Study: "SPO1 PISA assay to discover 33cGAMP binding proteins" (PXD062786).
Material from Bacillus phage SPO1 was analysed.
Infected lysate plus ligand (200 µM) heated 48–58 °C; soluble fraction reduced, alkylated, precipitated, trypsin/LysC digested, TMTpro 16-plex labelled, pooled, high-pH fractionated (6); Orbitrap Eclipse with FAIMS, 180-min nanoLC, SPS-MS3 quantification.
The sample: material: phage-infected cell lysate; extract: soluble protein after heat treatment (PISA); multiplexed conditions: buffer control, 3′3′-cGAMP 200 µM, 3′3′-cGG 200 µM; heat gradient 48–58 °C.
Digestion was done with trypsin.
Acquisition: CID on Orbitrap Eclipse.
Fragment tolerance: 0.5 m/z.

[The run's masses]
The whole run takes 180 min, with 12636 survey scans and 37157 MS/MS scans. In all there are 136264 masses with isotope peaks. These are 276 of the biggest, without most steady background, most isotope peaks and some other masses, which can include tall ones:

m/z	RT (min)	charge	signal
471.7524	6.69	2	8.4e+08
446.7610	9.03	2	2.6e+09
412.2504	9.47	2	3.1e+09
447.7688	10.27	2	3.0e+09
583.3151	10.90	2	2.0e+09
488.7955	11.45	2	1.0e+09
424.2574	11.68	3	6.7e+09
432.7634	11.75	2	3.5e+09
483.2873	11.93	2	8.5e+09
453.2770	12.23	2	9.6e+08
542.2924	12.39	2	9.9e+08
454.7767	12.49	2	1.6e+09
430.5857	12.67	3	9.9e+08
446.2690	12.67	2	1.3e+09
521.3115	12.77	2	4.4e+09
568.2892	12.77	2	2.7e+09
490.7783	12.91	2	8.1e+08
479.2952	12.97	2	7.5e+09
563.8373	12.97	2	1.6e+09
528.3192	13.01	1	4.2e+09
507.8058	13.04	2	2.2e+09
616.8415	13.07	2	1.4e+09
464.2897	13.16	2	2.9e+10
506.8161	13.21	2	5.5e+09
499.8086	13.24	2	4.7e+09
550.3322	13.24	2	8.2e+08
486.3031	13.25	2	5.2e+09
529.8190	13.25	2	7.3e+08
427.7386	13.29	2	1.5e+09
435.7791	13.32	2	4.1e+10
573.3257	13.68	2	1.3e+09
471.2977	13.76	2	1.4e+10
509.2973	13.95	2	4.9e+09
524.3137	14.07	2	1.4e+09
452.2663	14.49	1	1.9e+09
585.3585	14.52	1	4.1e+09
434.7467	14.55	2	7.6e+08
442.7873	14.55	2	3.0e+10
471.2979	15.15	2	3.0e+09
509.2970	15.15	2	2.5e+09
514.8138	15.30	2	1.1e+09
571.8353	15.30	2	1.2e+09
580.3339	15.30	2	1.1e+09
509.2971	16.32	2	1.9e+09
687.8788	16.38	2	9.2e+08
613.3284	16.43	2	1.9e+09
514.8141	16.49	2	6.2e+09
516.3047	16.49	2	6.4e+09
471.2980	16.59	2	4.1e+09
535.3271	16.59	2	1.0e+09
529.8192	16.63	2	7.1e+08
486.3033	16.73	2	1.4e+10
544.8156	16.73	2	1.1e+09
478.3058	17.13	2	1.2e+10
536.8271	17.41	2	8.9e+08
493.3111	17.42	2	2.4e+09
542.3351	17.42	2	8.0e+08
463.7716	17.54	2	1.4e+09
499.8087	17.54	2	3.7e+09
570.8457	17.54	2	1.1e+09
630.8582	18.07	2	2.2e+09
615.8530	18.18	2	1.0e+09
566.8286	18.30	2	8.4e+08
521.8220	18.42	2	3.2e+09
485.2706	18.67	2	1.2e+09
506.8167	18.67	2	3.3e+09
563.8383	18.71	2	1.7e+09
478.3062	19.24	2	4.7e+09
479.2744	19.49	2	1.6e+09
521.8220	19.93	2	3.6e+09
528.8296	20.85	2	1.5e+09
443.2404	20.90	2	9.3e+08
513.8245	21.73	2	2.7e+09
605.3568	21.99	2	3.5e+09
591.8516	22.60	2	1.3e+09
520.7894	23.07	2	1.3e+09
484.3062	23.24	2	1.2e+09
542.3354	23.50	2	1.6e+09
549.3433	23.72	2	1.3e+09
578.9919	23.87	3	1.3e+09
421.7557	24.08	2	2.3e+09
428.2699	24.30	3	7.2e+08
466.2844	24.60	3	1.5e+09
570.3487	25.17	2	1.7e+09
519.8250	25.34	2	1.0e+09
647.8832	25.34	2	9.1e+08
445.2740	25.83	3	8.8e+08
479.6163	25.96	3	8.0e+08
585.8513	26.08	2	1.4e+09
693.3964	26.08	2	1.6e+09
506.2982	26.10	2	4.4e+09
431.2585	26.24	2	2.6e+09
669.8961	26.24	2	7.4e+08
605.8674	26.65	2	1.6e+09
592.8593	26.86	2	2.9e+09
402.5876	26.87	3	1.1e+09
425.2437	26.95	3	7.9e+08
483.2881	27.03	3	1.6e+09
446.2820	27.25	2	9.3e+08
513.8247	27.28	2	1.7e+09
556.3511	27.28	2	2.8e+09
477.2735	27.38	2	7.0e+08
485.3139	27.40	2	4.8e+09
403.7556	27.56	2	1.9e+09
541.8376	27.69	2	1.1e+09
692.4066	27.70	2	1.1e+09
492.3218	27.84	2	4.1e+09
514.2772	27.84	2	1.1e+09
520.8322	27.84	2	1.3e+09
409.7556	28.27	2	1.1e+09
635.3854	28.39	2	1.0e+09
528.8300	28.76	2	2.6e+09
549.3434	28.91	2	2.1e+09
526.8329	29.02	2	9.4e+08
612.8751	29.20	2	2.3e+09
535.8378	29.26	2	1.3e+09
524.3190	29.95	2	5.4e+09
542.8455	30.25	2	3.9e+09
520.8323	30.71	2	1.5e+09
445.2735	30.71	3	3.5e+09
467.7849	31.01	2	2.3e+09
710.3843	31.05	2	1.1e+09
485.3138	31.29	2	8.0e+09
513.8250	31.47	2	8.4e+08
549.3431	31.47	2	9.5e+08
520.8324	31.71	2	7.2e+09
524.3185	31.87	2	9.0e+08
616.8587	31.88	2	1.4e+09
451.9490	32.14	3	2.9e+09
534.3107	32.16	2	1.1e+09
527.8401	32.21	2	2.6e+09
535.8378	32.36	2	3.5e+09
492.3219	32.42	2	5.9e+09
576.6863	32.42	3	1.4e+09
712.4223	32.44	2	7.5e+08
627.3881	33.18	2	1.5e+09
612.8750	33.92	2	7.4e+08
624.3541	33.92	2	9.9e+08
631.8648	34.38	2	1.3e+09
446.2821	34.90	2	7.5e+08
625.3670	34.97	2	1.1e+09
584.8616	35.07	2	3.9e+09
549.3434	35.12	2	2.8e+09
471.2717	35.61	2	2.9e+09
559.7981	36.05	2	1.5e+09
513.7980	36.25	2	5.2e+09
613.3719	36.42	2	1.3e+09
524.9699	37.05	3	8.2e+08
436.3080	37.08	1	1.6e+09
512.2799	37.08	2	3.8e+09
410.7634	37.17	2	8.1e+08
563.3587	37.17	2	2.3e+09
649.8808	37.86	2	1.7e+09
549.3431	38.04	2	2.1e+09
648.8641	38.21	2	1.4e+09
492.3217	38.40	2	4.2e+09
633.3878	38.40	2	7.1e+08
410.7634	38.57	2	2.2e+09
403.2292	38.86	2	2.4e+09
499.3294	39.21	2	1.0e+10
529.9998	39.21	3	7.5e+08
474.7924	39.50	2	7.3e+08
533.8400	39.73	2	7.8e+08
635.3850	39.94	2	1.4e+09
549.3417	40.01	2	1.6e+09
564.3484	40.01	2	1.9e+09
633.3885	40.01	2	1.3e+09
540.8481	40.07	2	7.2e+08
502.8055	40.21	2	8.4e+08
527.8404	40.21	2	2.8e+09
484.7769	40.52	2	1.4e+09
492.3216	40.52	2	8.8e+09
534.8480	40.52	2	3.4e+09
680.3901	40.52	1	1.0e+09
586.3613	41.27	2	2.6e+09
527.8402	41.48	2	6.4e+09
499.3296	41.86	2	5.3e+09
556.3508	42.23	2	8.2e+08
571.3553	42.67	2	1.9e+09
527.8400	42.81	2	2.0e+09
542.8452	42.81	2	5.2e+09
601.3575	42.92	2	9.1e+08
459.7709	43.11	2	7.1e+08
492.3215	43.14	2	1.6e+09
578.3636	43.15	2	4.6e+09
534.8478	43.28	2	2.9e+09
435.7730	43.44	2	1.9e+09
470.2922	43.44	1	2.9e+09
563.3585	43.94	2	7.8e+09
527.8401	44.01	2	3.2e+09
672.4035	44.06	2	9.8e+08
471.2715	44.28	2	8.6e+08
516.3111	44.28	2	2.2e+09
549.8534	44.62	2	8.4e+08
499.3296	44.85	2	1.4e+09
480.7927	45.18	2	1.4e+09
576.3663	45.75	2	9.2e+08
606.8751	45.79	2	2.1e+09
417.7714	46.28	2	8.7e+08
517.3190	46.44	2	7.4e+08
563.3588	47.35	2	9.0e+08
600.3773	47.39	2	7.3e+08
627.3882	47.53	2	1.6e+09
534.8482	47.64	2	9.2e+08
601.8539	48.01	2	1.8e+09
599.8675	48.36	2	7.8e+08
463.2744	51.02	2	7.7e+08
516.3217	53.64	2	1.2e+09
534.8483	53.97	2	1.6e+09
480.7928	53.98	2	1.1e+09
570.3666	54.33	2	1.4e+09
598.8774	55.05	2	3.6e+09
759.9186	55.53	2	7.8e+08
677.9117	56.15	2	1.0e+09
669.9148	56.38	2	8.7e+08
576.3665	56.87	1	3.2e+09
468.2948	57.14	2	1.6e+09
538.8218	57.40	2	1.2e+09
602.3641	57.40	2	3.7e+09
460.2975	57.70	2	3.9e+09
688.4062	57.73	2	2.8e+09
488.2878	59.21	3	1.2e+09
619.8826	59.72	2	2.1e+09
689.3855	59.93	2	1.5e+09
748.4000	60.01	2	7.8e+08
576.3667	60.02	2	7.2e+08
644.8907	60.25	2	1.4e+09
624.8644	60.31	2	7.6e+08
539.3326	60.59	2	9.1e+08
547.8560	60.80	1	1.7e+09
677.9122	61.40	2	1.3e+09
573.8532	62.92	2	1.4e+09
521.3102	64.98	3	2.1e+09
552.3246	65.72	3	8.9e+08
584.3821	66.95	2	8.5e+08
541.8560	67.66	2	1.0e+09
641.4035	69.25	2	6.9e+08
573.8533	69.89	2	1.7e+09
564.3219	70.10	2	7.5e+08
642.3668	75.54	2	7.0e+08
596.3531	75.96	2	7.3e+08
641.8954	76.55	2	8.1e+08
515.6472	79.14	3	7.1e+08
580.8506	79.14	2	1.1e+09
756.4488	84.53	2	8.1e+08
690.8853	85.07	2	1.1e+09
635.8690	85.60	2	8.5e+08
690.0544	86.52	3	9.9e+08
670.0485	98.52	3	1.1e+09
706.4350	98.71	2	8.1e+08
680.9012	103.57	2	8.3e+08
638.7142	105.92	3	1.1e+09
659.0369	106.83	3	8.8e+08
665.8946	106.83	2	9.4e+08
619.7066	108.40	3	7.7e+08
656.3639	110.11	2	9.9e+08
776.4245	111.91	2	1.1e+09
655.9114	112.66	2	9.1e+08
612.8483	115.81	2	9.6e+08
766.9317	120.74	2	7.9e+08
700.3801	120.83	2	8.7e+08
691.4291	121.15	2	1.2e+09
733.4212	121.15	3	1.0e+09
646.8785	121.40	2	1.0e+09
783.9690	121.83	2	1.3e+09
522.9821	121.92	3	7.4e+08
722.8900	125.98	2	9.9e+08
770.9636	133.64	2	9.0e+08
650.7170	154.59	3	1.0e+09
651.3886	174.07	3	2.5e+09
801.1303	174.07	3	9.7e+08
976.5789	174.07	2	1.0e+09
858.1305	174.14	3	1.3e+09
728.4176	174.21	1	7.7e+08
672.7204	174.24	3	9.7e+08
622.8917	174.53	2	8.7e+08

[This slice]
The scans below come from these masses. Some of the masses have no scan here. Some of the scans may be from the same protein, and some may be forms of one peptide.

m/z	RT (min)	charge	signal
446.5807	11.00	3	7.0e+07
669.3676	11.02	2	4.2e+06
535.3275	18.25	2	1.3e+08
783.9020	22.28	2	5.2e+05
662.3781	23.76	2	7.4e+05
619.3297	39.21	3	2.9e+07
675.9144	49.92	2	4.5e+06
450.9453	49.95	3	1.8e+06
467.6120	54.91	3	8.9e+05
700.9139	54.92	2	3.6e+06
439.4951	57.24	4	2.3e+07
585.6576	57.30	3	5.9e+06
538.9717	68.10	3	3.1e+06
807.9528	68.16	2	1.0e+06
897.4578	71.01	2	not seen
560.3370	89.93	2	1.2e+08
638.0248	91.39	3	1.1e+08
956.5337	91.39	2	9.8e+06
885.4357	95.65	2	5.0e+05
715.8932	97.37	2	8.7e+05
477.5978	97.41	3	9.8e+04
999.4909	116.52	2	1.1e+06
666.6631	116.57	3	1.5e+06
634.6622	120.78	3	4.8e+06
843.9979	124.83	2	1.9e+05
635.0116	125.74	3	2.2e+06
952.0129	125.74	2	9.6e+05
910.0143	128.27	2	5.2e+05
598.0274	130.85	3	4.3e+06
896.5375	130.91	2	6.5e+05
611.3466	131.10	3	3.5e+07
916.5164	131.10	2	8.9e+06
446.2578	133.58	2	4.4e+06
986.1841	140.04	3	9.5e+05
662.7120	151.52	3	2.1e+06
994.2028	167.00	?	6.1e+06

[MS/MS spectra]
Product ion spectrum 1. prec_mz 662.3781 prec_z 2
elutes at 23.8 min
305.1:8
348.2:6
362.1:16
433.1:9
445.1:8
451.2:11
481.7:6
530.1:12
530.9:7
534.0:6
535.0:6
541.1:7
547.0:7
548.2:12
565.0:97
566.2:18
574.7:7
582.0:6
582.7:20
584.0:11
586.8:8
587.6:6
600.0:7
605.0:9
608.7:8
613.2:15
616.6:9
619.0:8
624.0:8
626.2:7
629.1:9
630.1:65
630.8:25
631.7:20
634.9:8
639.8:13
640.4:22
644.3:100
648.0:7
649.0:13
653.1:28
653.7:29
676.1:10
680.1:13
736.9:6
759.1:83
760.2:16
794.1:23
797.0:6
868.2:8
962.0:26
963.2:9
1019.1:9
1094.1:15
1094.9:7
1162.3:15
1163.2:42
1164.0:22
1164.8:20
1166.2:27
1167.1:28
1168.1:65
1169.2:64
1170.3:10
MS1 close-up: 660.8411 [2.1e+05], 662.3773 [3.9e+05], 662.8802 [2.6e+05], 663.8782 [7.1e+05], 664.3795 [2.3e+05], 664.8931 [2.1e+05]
Marked peaks: 451.2 = y1, 565.0 = y3, 680.1 = y4, 794.1 = y6, 962.0 = y8, 481.7 = y8 2+, 362.1 = b1, 530.1 = b3, 644.3 = b5, 759.1 = b6, 547.0 = y3-H2O, 548.2 = y3-NH3, 626.2 = b5-H2O, 433.1 = y7 2+ or y1-H2O, 653.1 = parent-H2O 2+, 566.2 = y3 iso1, 760.2 = b6 iso1, 963.2 = y8 iso1
ID: (tmtpro)-GPAGGDGGK(tmtpro)
Certainty: confident

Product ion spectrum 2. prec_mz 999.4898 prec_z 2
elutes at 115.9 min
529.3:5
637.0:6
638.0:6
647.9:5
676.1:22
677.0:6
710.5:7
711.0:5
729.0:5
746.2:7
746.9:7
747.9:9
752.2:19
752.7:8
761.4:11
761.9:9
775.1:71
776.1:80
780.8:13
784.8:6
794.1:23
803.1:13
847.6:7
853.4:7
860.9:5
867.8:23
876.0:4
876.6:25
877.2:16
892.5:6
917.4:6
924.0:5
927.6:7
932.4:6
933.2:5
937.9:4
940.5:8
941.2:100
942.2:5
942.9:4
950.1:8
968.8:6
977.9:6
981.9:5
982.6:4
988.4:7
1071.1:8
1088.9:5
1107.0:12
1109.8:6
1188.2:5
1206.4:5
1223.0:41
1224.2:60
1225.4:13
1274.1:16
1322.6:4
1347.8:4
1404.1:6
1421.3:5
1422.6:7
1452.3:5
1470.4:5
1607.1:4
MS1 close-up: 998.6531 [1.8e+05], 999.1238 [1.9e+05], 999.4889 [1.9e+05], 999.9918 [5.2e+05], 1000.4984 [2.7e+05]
Marked peaks: 853.4 = y7, 1322.6 = y12, 676.1 = b3, 775.1 = b4, 761.4 = b11 2+, 876.6 = b13 2+, 941.2 = b14 2+, 1206.4 = y11-NH3, 677.0 = b3 iso1
ID: (tmtpro)-SHFVPDTGQFTTEEV
Certainty: probable

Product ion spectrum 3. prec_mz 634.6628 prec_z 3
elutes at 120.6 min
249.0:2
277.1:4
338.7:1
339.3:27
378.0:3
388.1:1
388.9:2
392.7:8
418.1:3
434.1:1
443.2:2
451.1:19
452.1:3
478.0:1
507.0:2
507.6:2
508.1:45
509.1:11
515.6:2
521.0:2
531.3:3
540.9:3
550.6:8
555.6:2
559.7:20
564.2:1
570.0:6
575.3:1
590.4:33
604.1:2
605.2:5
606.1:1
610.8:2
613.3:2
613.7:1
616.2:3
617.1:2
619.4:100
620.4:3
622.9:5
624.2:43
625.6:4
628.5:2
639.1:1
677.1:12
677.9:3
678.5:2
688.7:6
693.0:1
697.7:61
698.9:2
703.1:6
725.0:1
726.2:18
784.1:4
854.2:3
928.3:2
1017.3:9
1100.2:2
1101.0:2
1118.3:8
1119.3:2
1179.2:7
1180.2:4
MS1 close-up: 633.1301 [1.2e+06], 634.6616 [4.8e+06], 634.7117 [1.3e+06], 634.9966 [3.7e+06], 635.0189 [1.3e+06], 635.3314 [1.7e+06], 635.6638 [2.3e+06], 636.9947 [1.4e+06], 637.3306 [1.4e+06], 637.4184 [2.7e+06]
Marked peaks: 451.1 = y1, 508.1 = y2, 392.7 = y4 2+, 854.2 = b5, 1017.3 = b6, 1118.3 = b7, 559.7 = b7 2+, 697.7 = b9 2+, 550.6 = b7-H2O 2+, 624.2 = b8-H2O 2+, 688.7 = b9-H2O 2+, 452.1 = y1 iso1, 1119.3 = b7 iso1
ID: (tmtpro)-EGSFEYTFEGK(tmtpro)
Certainty: confident

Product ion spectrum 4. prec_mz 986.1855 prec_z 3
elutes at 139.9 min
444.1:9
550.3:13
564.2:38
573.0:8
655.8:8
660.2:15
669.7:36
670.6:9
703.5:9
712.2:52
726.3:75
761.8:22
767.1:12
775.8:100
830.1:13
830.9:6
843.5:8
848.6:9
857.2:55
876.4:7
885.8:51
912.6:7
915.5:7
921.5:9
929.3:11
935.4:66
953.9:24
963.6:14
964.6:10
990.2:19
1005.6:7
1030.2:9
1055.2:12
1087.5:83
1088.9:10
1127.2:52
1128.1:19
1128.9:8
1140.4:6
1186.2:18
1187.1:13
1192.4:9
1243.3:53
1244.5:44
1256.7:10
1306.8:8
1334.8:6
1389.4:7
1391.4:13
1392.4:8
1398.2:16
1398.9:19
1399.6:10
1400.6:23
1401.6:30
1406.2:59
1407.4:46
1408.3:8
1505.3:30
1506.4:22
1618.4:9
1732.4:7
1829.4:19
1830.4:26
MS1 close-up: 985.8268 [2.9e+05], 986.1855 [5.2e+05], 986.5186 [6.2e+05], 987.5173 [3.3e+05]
Marked peaks: 444.1 = y4, 573.0 = y5, 830.1 = y7, 929.3 = y8, 1030.2 = y9, 1087.5 = y10, 1186.2 = y11, 1243.3 = y12, 1406.2 = y13, 703.5 = y13 2+, 1505.3 = y14, 915.5 = y17 2+, 660.2 = b3, 990.2 = b6, 1127.2 = b7, 564.2 = b7 2+, 669.7 = b9 2+, 726.3 = b10 2+, 775.8 = b11 2+, 857.2 = b12 2+, 885.8 = b13 2+, 935.4 = b14 2+, 963.6 = b15 2+, 1192.4 = b19 2+, 1256.7 = b20 2+, 1306.8 = b21 2+, 1334.8 = b22 2+, 1391.4 = b23 2+, 1389.4 = y13-NH3, 848.6 = b12-NH3 2+ or b12-H2O 2+, 1055.2 = b17-NH3 2+ or b17-H2O 2+, 830.9 = y7 iso1, 1128.1 = b7 iso1, 1187.1 = y11 iso1, 1244.5 = y12 iso1, 1407.4 = y13 iso1, 1506.4 = y14 iso1
ID: (tmtpro)-NLQNTDHPNIVYGVGTVQEEVGLR
Certainty: confident

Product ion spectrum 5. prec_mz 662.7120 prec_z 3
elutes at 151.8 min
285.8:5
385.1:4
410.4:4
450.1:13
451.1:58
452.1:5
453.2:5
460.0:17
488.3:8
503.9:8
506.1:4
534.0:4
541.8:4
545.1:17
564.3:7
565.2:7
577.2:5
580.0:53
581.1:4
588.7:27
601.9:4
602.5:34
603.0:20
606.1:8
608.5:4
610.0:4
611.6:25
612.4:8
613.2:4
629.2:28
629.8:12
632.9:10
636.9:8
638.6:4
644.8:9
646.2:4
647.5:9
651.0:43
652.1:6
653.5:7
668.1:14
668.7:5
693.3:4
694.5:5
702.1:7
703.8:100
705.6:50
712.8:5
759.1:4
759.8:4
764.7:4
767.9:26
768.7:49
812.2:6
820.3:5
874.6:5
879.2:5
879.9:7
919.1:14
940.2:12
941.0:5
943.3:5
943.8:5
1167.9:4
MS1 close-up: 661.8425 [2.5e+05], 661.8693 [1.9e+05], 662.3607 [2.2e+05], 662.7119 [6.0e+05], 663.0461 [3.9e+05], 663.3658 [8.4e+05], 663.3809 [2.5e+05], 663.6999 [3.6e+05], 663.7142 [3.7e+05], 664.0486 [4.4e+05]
Marked peaks: 451.1 = y1, 580.0 = y2, 651.0 = y3, 534.0 = y7 2+, 820.3 = b5, 919.1 = b6, 460.0 = b6 2+, 611.6 = b9 2+, 668.1 = b10 2+, 703.8 = b11 2+, 768.7 = b12 2+, 602.5 = b9-H2O 2+, 452.1 = y1 iso1, 581.1 = y2 iso1, 652.1 = y3 iso1
ID: (tmtpro)-SVETVVSDTLAEK(tmtpro)
Certainty: confident

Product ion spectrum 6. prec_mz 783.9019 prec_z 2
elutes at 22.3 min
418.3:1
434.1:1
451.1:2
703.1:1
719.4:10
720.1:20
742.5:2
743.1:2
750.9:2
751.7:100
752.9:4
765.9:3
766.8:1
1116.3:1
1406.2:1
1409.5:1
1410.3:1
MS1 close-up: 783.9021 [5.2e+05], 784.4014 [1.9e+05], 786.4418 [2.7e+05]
Marked peaks: 451.1 = y1
ID: (tmtpro)-ESEM(ox)M(ox)TAK(tmtpro)
Certainty: possible

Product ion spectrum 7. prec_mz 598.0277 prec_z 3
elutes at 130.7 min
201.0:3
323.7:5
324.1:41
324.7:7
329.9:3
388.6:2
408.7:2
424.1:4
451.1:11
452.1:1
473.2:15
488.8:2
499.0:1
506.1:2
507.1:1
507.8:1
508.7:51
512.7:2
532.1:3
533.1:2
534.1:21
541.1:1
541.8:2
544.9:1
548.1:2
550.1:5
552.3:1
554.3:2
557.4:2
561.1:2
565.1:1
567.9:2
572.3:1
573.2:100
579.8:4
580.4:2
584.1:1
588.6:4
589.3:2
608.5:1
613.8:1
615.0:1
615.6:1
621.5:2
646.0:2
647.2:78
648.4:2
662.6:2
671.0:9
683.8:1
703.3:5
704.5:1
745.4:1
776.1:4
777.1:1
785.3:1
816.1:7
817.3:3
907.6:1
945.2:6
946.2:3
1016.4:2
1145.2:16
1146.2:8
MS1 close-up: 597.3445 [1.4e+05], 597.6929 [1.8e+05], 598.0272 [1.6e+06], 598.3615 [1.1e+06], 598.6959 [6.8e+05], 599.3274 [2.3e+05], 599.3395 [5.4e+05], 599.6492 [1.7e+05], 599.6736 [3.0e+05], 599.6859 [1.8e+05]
Marked peaks: 451.1 = y1, 550.1 = y2, 647.2 = y3, 324.1 = y3 2+, 776.1 = y4, 388.6 = y4 2+, 424.1 = y5 2+, 488.8 = y6 2+, 703.3 = b4, 816.1 = b5, 945.2 = b6, 473.2 = b6 2+, 508.7 = b7 2+, 1145.2 = b8, 573.2 = b8 2+, 621.5 = b9 2+, 671.0 = b10 2+, 532.1 = y2-H2O, 452.1 = y1 iso1, 704.5 = b4 iso1, 777.1 = y4 iso1, 817.3 = b5 iso1, 946.2 = b6 iso1, 1146.2 = b8 iso1
ID: (tmtpro)-VAEVIEAEPVK(tmtpro)
Certainty: confident

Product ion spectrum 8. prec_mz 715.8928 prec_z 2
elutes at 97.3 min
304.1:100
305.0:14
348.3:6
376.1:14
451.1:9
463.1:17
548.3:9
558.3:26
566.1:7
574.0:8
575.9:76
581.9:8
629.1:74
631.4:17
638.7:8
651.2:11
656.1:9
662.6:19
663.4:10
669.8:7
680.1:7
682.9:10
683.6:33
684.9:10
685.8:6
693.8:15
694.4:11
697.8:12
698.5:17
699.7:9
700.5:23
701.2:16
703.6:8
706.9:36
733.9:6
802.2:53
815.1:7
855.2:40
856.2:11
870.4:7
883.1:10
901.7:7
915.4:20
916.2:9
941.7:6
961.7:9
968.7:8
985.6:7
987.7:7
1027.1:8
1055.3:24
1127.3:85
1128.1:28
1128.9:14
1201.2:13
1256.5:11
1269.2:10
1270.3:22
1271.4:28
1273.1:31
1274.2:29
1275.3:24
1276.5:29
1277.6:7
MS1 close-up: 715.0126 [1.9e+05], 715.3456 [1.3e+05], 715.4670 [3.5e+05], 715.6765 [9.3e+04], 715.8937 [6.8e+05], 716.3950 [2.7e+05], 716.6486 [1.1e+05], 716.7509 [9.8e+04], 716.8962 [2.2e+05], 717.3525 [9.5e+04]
Marked peaks: 304.1 = y2, 629.1 = y5, 855.2 = y7, 1055.3 = y9, 376.1 = b1, 463.1 = b2, 575.9 = b3, 802.2 = b5, 915.4 = b6, 1127.3 = b8, 1256.5 = b9, 558.3 = b3-H2O, 348.3 = a1, 548.3 = a3, 706.9 = parent-H2O 2+, 856.2 = y7 iso1, 916.2 = b6 iso1, 1128.1 = b8 iso1
ID: (tmtpro)-ASIPELPDER
Certainty: confident

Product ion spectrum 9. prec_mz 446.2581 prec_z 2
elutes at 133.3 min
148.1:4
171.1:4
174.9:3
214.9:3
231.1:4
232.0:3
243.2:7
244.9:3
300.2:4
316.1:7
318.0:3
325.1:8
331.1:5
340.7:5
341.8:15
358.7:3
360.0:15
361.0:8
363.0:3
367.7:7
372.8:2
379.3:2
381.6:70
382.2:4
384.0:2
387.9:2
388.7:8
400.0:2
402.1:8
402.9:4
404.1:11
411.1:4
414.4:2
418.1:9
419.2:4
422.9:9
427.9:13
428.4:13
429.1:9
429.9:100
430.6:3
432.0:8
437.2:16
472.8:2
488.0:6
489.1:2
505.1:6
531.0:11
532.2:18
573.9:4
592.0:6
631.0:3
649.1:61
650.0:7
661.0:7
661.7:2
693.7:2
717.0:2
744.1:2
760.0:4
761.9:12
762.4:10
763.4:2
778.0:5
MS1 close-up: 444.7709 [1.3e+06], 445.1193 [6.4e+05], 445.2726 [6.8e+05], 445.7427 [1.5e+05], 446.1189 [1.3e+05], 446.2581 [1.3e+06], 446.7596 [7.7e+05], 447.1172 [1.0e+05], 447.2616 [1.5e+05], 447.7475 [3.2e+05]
Marked peaks: no assignments
ID: no reliable match

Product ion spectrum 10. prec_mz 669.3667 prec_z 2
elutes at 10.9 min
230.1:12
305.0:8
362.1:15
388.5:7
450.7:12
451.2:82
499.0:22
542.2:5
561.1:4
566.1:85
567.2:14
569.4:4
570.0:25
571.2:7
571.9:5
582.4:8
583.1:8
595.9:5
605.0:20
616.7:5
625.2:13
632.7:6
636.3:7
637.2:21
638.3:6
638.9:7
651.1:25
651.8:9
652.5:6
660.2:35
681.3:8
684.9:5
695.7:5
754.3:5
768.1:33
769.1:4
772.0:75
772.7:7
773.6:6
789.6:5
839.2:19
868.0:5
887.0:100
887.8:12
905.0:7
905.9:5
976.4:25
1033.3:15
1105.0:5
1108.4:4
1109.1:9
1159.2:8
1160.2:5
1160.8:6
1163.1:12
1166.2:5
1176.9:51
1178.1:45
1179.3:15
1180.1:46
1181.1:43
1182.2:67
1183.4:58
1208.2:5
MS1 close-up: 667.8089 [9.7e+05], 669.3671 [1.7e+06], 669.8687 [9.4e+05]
Marked peaks: 451.2 = y1, 566.1 = y2, 681.3 = y3, 768.1 = y4, 839.2 = y5, 976.4 = y6, 362.1 = b1, 499.0 = b2, 570.0 = b3, 772.0 = b5, 887.0 = b6, 754.3 = b5-H2O, 542.2 = a3, 660.2 = parent-H2O 2+, 567.2 = y2 iso1, 571.2 = b3 iso1, 769.1 = y4 iso1, 887.8 = b6 iso1
ID: (tmtpro)-GHASDDK(tmtpro)
Certainty: confident

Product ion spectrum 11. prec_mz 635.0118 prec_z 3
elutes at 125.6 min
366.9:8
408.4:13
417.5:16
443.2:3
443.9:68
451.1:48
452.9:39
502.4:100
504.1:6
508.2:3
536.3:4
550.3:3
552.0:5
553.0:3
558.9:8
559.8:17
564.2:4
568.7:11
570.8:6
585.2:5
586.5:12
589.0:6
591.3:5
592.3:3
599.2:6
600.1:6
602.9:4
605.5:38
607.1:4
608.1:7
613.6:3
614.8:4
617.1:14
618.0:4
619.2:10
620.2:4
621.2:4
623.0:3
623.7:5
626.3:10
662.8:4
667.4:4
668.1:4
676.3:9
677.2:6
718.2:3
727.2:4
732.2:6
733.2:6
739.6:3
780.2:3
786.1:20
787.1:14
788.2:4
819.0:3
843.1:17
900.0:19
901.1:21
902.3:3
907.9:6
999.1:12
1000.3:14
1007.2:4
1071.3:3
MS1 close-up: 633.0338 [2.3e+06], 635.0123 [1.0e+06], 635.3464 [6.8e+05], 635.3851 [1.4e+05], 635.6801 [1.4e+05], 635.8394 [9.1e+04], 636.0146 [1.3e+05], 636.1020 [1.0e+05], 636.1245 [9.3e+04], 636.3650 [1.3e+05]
Marked peaks: 552.0 = y5, 786.1 = y7, 900.0 = y8, 451.1 = y8 2+, 999.1 = y9, 586.5 = y11 2+, 619.2 = b4, 732.2 = b5, 502.4 = b8 2+, 676.3 = b11 2+, 843.1 = b14 2+, 620.2 = b4 iso1
ID: (tmtpro)-SAGVITAVNPHLGYEA
Certainty: confident

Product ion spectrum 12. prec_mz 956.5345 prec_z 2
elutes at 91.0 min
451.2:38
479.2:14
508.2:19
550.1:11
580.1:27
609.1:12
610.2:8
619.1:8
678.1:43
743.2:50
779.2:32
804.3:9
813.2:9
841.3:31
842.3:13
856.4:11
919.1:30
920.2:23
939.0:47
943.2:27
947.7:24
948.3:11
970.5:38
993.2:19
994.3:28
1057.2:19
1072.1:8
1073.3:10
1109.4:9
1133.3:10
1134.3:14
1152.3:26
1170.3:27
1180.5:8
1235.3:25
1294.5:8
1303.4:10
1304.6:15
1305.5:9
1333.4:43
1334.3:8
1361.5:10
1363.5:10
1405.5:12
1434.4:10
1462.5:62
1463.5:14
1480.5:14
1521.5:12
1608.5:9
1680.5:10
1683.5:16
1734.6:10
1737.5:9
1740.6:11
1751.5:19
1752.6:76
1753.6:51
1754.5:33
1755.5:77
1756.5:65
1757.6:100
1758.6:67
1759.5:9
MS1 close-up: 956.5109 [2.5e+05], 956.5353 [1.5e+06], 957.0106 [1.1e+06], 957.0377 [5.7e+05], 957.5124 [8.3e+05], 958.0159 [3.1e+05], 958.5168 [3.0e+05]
Marked peaks: 451.2 = y1, 508.2 = y2, 609.1 = y3, 779.2 = y5, 993.2 = y7, 619.1 = b3, 804.3 = b5, 919.1 = b6, 1133.3 = b8, 1303.4 = b10, 1405.5 = y11-NH3, 947.7 = parent-H2O 2+
ID: (tmtpro)-QGENADTLGLTGK(tmtpro)
Certainty: probable

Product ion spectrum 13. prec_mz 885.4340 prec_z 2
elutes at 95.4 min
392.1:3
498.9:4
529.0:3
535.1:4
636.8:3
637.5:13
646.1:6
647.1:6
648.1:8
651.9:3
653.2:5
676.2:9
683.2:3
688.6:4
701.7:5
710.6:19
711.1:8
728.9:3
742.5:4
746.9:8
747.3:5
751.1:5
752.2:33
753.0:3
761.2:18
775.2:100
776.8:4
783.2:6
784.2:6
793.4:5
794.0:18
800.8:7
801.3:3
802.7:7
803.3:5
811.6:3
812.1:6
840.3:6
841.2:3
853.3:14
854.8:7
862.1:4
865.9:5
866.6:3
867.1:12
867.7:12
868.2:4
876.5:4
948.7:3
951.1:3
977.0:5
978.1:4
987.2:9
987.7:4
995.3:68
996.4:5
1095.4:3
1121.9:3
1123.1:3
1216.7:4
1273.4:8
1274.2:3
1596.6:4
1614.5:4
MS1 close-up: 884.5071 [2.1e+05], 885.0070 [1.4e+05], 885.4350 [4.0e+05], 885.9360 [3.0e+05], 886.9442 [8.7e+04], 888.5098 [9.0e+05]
Against scan 2, the neutral mass is about 228.11 Da lighter. The peaks in common include scan 2's b3, b4 and b11 2+.
Marked peaks: 783.2 = y7, 995.3 = y9, 392.1 = b1, 529.0 = b2, 676.2 = b3, 775.2 = b4, 987.2 = b6, 1273.4 = b9, 637.5 = b9 2+, 710.6 = b10 2+, 761.2 = b11 2+, 752.2 = b11-H2O 2+, 648.1 = a3, 747.3 = a4, 996.4 = y9 iso1
ID: (tmtpro)-SHFVPDTGQFTTE
Certainty: confident

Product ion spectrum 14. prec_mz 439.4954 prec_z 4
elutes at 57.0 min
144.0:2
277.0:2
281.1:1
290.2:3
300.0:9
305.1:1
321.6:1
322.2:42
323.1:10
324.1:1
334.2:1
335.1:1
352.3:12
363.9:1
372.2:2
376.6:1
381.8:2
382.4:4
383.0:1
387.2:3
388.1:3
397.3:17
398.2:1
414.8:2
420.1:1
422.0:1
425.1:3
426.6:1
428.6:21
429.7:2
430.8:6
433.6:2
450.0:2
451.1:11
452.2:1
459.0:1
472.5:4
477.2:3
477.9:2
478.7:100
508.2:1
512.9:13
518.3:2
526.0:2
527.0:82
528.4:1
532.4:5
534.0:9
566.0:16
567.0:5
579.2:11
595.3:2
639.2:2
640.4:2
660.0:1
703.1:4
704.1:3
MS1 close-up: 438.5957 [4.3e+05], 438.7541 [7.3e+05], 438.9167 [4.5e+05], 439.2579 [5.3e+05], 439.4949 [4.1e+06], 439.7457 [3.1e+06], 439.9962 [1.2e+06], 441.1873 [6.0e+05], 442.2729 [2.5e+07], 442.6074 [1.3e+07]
Marked peaks: 322.2 = y2, 566.0 = y4, 703.1 = y5, 352.3 = y5 2+, 428.6 = b5 2+, 477.2 = b6 2+, 527.0 = b7 2+, 397.3 = b8 3+, 478.7 = b10 3+, 567.0 = y4 iso1
ID: (tmtpro)-RPQGIPVHEDFR
Certainty: confident

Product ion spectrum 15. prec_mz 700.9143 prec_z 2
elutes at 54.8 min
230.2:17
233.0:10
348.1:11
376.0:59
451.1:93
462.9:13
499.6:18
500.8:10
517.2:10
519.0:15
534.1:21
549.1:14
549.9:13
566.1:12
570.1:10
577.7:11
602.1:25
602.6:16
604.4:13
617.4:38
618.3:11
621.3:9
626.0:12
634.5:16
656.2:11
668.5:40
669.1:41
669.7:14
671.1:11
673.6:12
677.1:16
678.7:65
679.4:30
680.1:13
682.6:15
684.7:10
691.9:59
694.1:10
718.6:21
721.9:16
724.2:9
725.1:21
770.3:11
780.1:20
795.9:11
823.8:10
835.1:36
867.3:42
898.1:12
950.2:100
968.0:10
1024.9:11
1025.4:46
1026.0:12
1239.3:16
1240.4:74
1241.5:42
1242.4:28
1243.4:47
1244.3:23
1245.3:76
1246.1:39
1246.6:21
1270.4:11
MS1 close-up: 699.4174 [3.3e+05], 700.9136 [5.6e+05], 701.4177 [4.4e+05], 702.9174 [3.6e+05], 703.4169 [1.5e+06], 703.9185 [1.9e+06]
Marked peaks: 451.1 = y1, 566.1 = y2, 679.4 = y3, 780.1 = y4, 867.3 = y5, 1025.4 = y7, 376.0 = b1, 462.9 = b2, 534.1 = b3, 621.3 = b4, 835.1 = b6, 950.2 = b7, 549.1 = y2-NH3, 348.1 = a1, 691.9 = parent-H2O 2+
ID: (tmtpro)-ASASTLDK(tmtpro)
Certainty: confident

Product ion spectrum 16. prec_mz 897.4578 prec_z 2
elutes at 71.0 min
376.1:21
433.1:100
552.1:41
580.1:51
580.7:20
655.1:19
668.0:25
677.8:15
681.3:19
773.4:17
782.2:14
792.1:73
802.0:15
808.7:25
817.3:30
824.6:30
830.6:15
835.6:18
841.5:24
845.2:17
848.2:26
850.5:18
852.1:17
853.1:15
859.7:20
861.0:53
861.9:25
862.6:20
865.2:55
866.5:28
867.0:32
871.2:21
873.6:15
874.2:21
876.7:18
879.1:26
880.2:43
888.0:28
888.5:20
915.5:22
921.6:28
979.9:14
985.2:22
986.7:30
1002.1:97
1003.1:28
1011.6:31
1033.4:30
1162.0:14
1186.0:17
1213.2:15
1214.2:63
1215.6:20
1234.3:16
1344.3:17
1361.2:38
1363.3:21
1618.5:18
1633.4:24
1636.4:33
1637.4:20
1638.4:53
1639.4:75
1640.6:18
Marked peaks: 874.2 = y8, 1002.1 = y9, 1214.2 = y11, 1361.2 = y12, 681.3 = y12 2+, 433.1 = b1, 580.1 = b2, 792.1 = b4, 1033.4 = b6, 1234.3 = b9, 1363.3 = b10, 985.2 = y9-NH3, 1344.3 = y12-NH3, 552.1 = a2, 888.0 = parent-H2O 2+, 1003.1 = y9 iso1
ID: (tmtpro)-QFPDQLSGGEQQR
Certainty: confident

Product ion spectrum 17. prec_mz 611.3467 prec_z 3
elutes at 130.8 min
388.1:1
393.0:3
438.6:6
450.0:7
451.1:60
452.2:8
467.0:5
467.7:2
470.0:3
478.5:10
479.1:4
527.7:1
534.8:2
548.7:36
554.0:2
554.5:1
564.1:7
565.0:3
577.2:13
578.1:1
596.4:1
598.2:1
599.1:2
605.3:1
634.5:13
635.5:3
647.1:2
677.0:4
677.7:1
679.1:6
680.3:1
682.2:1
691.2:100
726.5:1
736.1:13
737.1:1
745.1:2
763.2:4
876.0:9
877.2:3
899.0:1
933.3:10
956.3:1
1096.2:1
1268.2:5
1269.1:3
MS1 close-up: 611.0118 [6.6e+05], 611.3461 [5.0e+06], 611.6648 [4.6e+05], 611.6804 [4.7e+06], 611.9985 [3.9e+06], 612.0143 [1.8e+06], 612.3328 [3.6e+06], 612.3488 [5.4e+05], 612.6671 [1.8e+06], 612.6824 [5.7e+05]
Marked peaks: 451.1 = y1, 564.1 = y2, 679.1 = y3, 736.1 = y4, 450.0 = y5 2+, 478.5 = y6 2+, 763.2 = b4, 876.0 = b5, 438.6 = b5 2+, 933.3 = b6, 467.0 = b6 2+, 548.7 = b7 2+, 577.2 = b8 2+, 634.5 = b9 2+, 691.2 = b10 2+, 745.1 = b4-H2O, 452.2 = y1 iso1, 565.0 = y2 iso1, 680.3 = y3 iso1, 737.1 = y4 iso1
ID: (tmtpro)-TEDIIGYGDIK(tmtpro)
Certainty: confident

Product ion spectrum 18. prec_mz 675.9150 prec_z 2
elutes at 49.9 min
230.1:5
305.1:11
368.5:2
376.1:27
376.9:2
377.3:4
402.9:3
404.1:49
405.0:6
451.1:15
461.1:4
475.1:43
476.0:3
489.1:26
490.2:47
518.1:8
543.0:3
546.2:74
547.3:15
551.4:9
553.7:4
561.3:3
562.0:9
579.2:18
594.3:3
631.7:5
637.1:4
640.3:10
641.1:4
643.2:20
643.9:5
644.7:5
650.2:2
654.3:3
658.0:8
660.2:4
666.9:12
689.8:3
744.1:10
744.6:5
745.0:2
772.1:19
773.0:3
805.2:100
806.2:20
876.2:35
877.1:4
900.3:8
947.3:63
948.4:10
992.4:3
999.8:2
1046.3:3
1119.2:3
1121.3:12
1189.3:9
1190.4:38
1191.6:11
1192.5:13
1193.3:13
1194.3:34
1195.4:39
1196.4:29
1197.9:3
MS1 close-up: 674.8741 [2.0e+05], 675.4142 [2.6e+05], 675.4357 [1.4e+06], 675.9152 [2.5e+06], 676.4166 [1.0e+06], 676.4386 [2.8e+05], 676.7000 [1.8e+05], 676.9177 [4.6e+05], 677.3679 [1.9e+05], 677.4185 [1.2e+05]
Marked peaks: 451.1 = y1, 579.2 = y2, 805.2 = y4, 876.2 = y5, 947.3 = y6, 404.1 = b1, 475.1 = b2, 546.2 = b3, 643.2 = b4, 900.3 = b6, 376.1 = a1, 518.1 = a3, 666.9 = parent-H2O 2+, 405.0 = b1 iso1, 476.0 = b2 iso1, 547.3 = b3 iso1, 806.2 = y4 iso1, 877.1 = y5 iso1, 948.4 = y6 iso1
ID: (tmtpro)-VAAPEQK(tmtpro)
Certainty: confident

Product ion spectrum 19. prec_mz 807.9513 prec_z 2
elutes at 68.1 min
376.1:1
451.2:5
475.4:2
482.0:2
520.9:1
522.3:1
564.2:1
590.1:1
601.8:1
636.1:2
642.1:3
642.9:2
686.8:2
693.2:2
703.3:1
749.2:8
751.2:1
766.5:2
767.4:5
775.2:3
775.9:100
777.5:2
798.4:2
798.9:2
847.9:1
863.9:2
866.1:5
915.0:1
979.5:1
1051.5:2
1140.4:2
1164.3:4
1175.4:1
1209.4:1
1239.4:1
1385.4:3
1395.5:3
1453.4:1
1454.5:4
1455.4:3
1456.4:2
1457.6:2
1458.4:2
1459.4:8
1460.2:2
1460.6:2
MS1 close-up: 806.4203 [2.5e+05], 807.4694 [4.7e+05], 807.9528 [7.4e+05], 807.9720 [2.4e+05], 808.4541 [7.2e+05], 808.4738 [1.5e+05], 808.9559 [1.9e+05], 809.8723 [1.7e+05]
Marked peaks: 451.2 = y1, 749.2 = y4, 866.1 = b5, 1164.3 = b8
ID: (tmtpro)-AVM(ox)EDINAK(tmtpro)
Certainty: probable

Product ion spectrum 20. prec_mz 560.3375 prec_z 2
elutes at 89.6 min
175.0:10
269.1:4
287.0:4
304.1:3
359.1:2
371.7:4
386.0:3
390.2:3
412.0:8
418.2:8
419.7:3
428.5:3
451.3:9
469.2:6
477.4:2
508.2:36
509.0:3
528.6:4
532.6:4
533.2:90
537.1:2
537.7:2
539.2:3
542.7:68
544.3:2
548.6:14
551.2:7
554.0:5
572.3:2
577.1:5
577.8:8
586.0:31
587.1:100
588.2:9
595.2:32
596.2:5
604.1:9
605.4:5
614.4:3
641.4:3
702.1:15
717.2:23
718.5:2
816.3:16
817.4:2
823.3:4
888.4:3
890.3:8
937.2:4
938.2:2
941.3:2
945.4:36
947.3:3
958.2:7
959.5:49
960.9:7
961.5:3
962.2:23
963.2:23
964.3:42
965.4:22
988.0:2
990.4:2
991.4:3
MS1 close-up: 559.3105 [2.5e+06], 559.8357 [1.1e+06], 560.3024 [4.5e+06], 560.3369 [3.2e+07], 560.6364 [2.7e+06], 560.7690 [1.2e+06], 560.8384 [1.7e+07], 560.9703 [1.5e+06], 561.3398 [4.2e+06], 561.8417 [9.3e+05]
Marked peaks: 175.0 = y1, 304.1 = y2, 587.1 = y5, 702.1 = y6, 418.2 = b1, 533.2 = b2, 604.1 = b3, 717.2 = b4, 816.3 = b5, 945.4 = b6, 287.0 = y2-NH3, 386.0 = y3-NH3, 586.0 = b3-H2O, 390.2 = a1, 588.2 = y5 iso1, 817.4 = b5 iso1
ID: (tmtpro)-IDAIVER
Certainty: probable

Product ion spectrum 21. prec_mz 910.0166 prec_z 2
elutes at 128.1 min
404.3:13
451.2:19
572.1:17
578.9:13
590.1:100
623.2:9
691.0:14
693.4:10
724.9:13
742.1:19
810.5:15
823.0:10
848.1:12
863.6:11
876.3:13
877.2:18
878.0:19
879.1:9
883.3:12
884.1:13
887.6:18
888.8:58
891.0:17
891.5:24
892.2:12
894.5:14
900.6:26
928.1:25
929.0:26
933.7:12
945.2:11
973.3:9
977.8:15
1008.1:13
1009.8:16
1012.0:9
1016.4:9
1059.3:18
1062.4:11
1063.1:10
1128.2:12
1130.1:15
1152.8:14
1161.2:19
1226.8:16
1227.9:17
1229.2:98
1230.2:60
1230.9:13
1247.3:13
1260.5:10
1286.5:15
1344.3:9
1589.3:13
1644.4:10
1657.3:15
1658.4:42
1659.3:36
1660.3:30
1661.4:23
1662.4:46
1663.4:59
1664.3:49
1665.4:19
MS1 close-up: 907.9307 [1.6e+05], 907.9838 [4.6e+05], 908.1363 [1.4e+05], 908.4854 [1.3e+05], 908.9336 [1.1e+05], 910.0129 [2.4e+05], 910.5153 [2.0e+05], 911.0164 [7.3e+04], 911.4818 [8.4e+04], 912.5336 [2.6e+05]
Marked peaks: 572.1 = y6, 742.1 = y8, 928.1 = y10, 1128.2 = y12, 1229.2 = y13, 1344.3 = y14, 590.1 = b3, 691.0 = b4, 1247.3 = b10, 1059.3 = b8-H2O, 1286.5 = b11-H2O, 900.6 = parent-H2O 2+, 1230.2 = y13 iso1
ID: (tmtpro)-GLDTAESVGIGGAIVR
Certainty: probable

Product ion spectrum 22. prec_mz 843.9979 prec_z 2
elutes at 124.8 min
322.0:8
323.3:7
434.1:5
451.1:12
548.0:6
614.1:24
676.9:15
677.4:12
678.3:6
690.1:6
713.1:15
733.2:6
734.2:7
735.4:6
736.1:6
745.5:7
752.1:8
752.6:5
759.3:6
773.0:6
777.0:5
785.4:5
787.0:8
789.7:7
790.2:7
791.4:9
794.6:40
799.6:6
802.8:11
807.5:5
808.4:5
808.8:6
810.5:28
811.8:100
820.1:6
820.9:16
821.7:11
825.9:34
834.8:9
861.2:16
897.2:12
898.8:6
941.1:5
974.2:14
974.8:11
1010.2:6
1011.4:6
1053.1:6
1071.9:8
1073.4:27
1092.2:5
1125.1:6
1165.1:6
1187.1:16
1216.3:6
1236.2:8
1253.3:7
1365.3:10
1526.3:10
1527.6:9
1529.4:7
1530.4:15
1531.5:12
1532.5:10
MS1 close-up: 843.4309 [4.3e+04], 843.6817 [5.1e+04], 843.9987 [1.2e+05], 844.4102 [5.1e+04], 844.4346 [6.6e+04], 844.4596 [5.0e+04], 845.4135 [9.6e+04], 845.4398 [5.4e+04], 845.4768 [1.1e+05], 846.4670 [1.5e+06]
Marked peaks: 451.1 = y1, 614.1 = y2, 713.1 = y3, 897.2 = y5, 1010.2 = y6, 1253.3 = y9, 676.9 = b4, 790.2 = b5, 861.2 = b6, 974.2 = b7, 1073.4 = b8, 834.8 = parent-H2O 2+
ID: (tmtpro)-EGADIAIVYK(tmtpro)
Certainty: confident

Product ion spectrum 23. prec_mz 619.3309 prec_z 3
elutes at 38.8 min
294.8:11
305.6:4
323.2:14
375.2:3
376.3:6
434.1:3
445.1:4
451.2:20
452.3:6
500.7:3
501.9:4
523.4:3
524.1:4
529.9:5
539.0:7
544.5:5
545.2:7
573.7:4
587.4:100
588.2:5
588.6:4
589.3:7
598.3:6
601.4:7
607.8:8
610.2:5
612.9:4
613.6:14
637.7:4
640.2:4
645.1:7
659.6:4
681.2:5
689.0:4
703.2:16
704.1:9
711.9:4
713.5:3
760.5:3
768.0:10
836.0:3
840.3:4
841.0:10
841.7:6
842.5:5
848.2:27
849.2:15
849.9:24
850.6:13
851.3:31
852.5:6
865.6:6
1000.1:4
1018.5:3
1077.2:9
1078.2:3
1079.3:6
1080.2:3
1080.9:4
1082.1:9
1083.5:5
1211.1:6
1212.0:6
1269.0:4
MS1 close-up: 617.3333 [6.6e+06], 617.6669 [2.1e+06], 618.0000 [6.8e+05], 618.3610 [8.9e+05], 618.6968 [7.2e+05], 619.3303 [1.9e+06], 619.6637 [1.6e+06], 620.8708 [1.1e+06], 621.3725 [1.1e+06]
Marked peaks: 451.2 = y1, 294.8 = y2 2+, 645.1 = y3, 323.2 = y3 2+, 445.1 = y5 2+, 544.5 = y7 2+, 539.0 = b2, 640.2 = b3, 768.0 = b4, 703.2 = b10 2+, 452.3 = y1 iso1
ID: (tmtpro)-SFTQAQEDGHK(tmtpro)
Certainty: confident

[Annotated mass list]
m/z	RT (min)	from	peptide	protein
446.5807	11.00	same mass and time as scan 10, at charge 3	(tmtpro)-GHASDDK(tmtpro)	-
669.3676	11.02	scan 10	(tmtpro)-GHASDDK(tmtpro)	-
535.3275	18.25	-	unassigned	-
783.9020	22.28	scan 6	(tmtpro)-ESEM(ox)M(ox)TAK(tmtpro) (only a guess)	-
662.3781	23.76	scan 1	(tmtpro)-GPAGGDGGK(tmtpro)	-
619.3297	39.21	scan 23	(tmtpro)-SFTQAQEDGHK(tmtpro)	-
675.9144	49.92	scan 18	(tmtpro)-VAAPEQK(tmtpro)	-
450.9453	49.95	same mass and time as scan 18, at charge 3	(tmtpro)-VAAPEQK(tmtpro)	-
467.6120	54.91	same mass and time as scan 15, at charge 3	(tmtpro)-ASASTLDK(tmtpro)	-
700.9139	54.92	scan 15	(tmtpro)-ASASTLDK(tmtpro)	-
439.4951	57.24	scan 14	(tmtpro)-RPQGIPVHEDFR	-
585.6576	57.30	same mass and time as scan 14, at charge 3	(tmtpro)-RPQGIPVHEDFR	-
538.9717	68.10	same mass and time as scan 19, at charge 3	(tmtpro)-AVM(ox)EDINAK(tmtpro)	-
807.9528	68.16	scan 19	(tmtpro)-AVM(ox)EDINAK(tmtpro)	-
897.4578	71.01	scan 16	(tmtpro)-QFPDQLSGGEQQR	-
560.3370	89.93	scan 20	(tmtpro)-IDAIVER	-
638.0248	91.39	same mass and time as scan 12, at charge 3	(tmtpro)-QGENADTLGLTGK(tmtpro)	-
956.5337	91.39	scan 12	(tmtpro)-QGENADTLGLTGK(tmtpro)	-
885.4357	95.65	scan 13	(tmtpro)-SHFVPDTGQFTTE	Tail sheath protein (B6V2P4)
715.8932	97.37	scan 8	(tmtpro)-ASIPELPDER	-
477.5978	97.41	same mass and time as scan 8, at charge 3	(tmtpro)-ASIPELPDER	-
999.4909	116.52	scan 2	(tmtpro)-SHFVPDTGQFTTEEV	Tail sheath protein (B6V2P4)
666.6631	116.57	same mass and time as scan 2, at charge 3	(tmtpro)-SHFVPDTGQFTTEEV	Tail sheath protein (B6V2P4)
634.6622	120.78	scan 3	(tmtpro)-EGSFEYTFEGK(tmtpro)	-
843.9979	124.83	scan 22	(tmtpro)-EGADIAIVYK(tmtpro)	-
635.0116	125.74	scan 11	(tmtpro)-SAGVITAVNPHLGYEA	-
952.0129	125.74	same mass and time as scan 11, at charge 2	(tmtpro)-SAGVITAVNPHLGYEA	-
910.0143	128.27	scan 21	(tmtpro)-GLDTAESVGIGGAIVR	-
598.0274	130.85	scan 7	(tmtpro)-VAEVIEAEPVK(tmtpro)	-
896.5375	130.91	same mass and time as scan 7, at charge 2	(tmtpro)-VAEVIEAEPVK(tmtpro)	-
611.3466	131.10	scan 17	(tmtpro)-TEDIIGYGDIK(tmtpro)	Tail sheath protein (B6V2P4)
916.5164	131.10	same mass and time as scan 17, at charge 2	(tmtpro)-TEDIIGYGDIK(tmtpro)	Tail sheath protein (B6V2P4)
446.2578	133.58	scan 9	unassigned	-
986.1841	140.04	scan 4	(tmtpro)-NLQNTDHPNIVYGVGTVQEEVGLR	-
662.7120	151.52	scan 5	(tmtpro)-SVETVVSDTLAEK(tmtpro)	Tail sheath protein (B6V2P4)
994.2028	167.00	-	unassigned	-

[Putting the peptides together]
- Scans 2, 5, 13 and 17: 4 peptides of Tail sheath protein (9.1, B6V2P4). These scans cover residues 505-517, 520-530 and 557-571 of its 571 residues.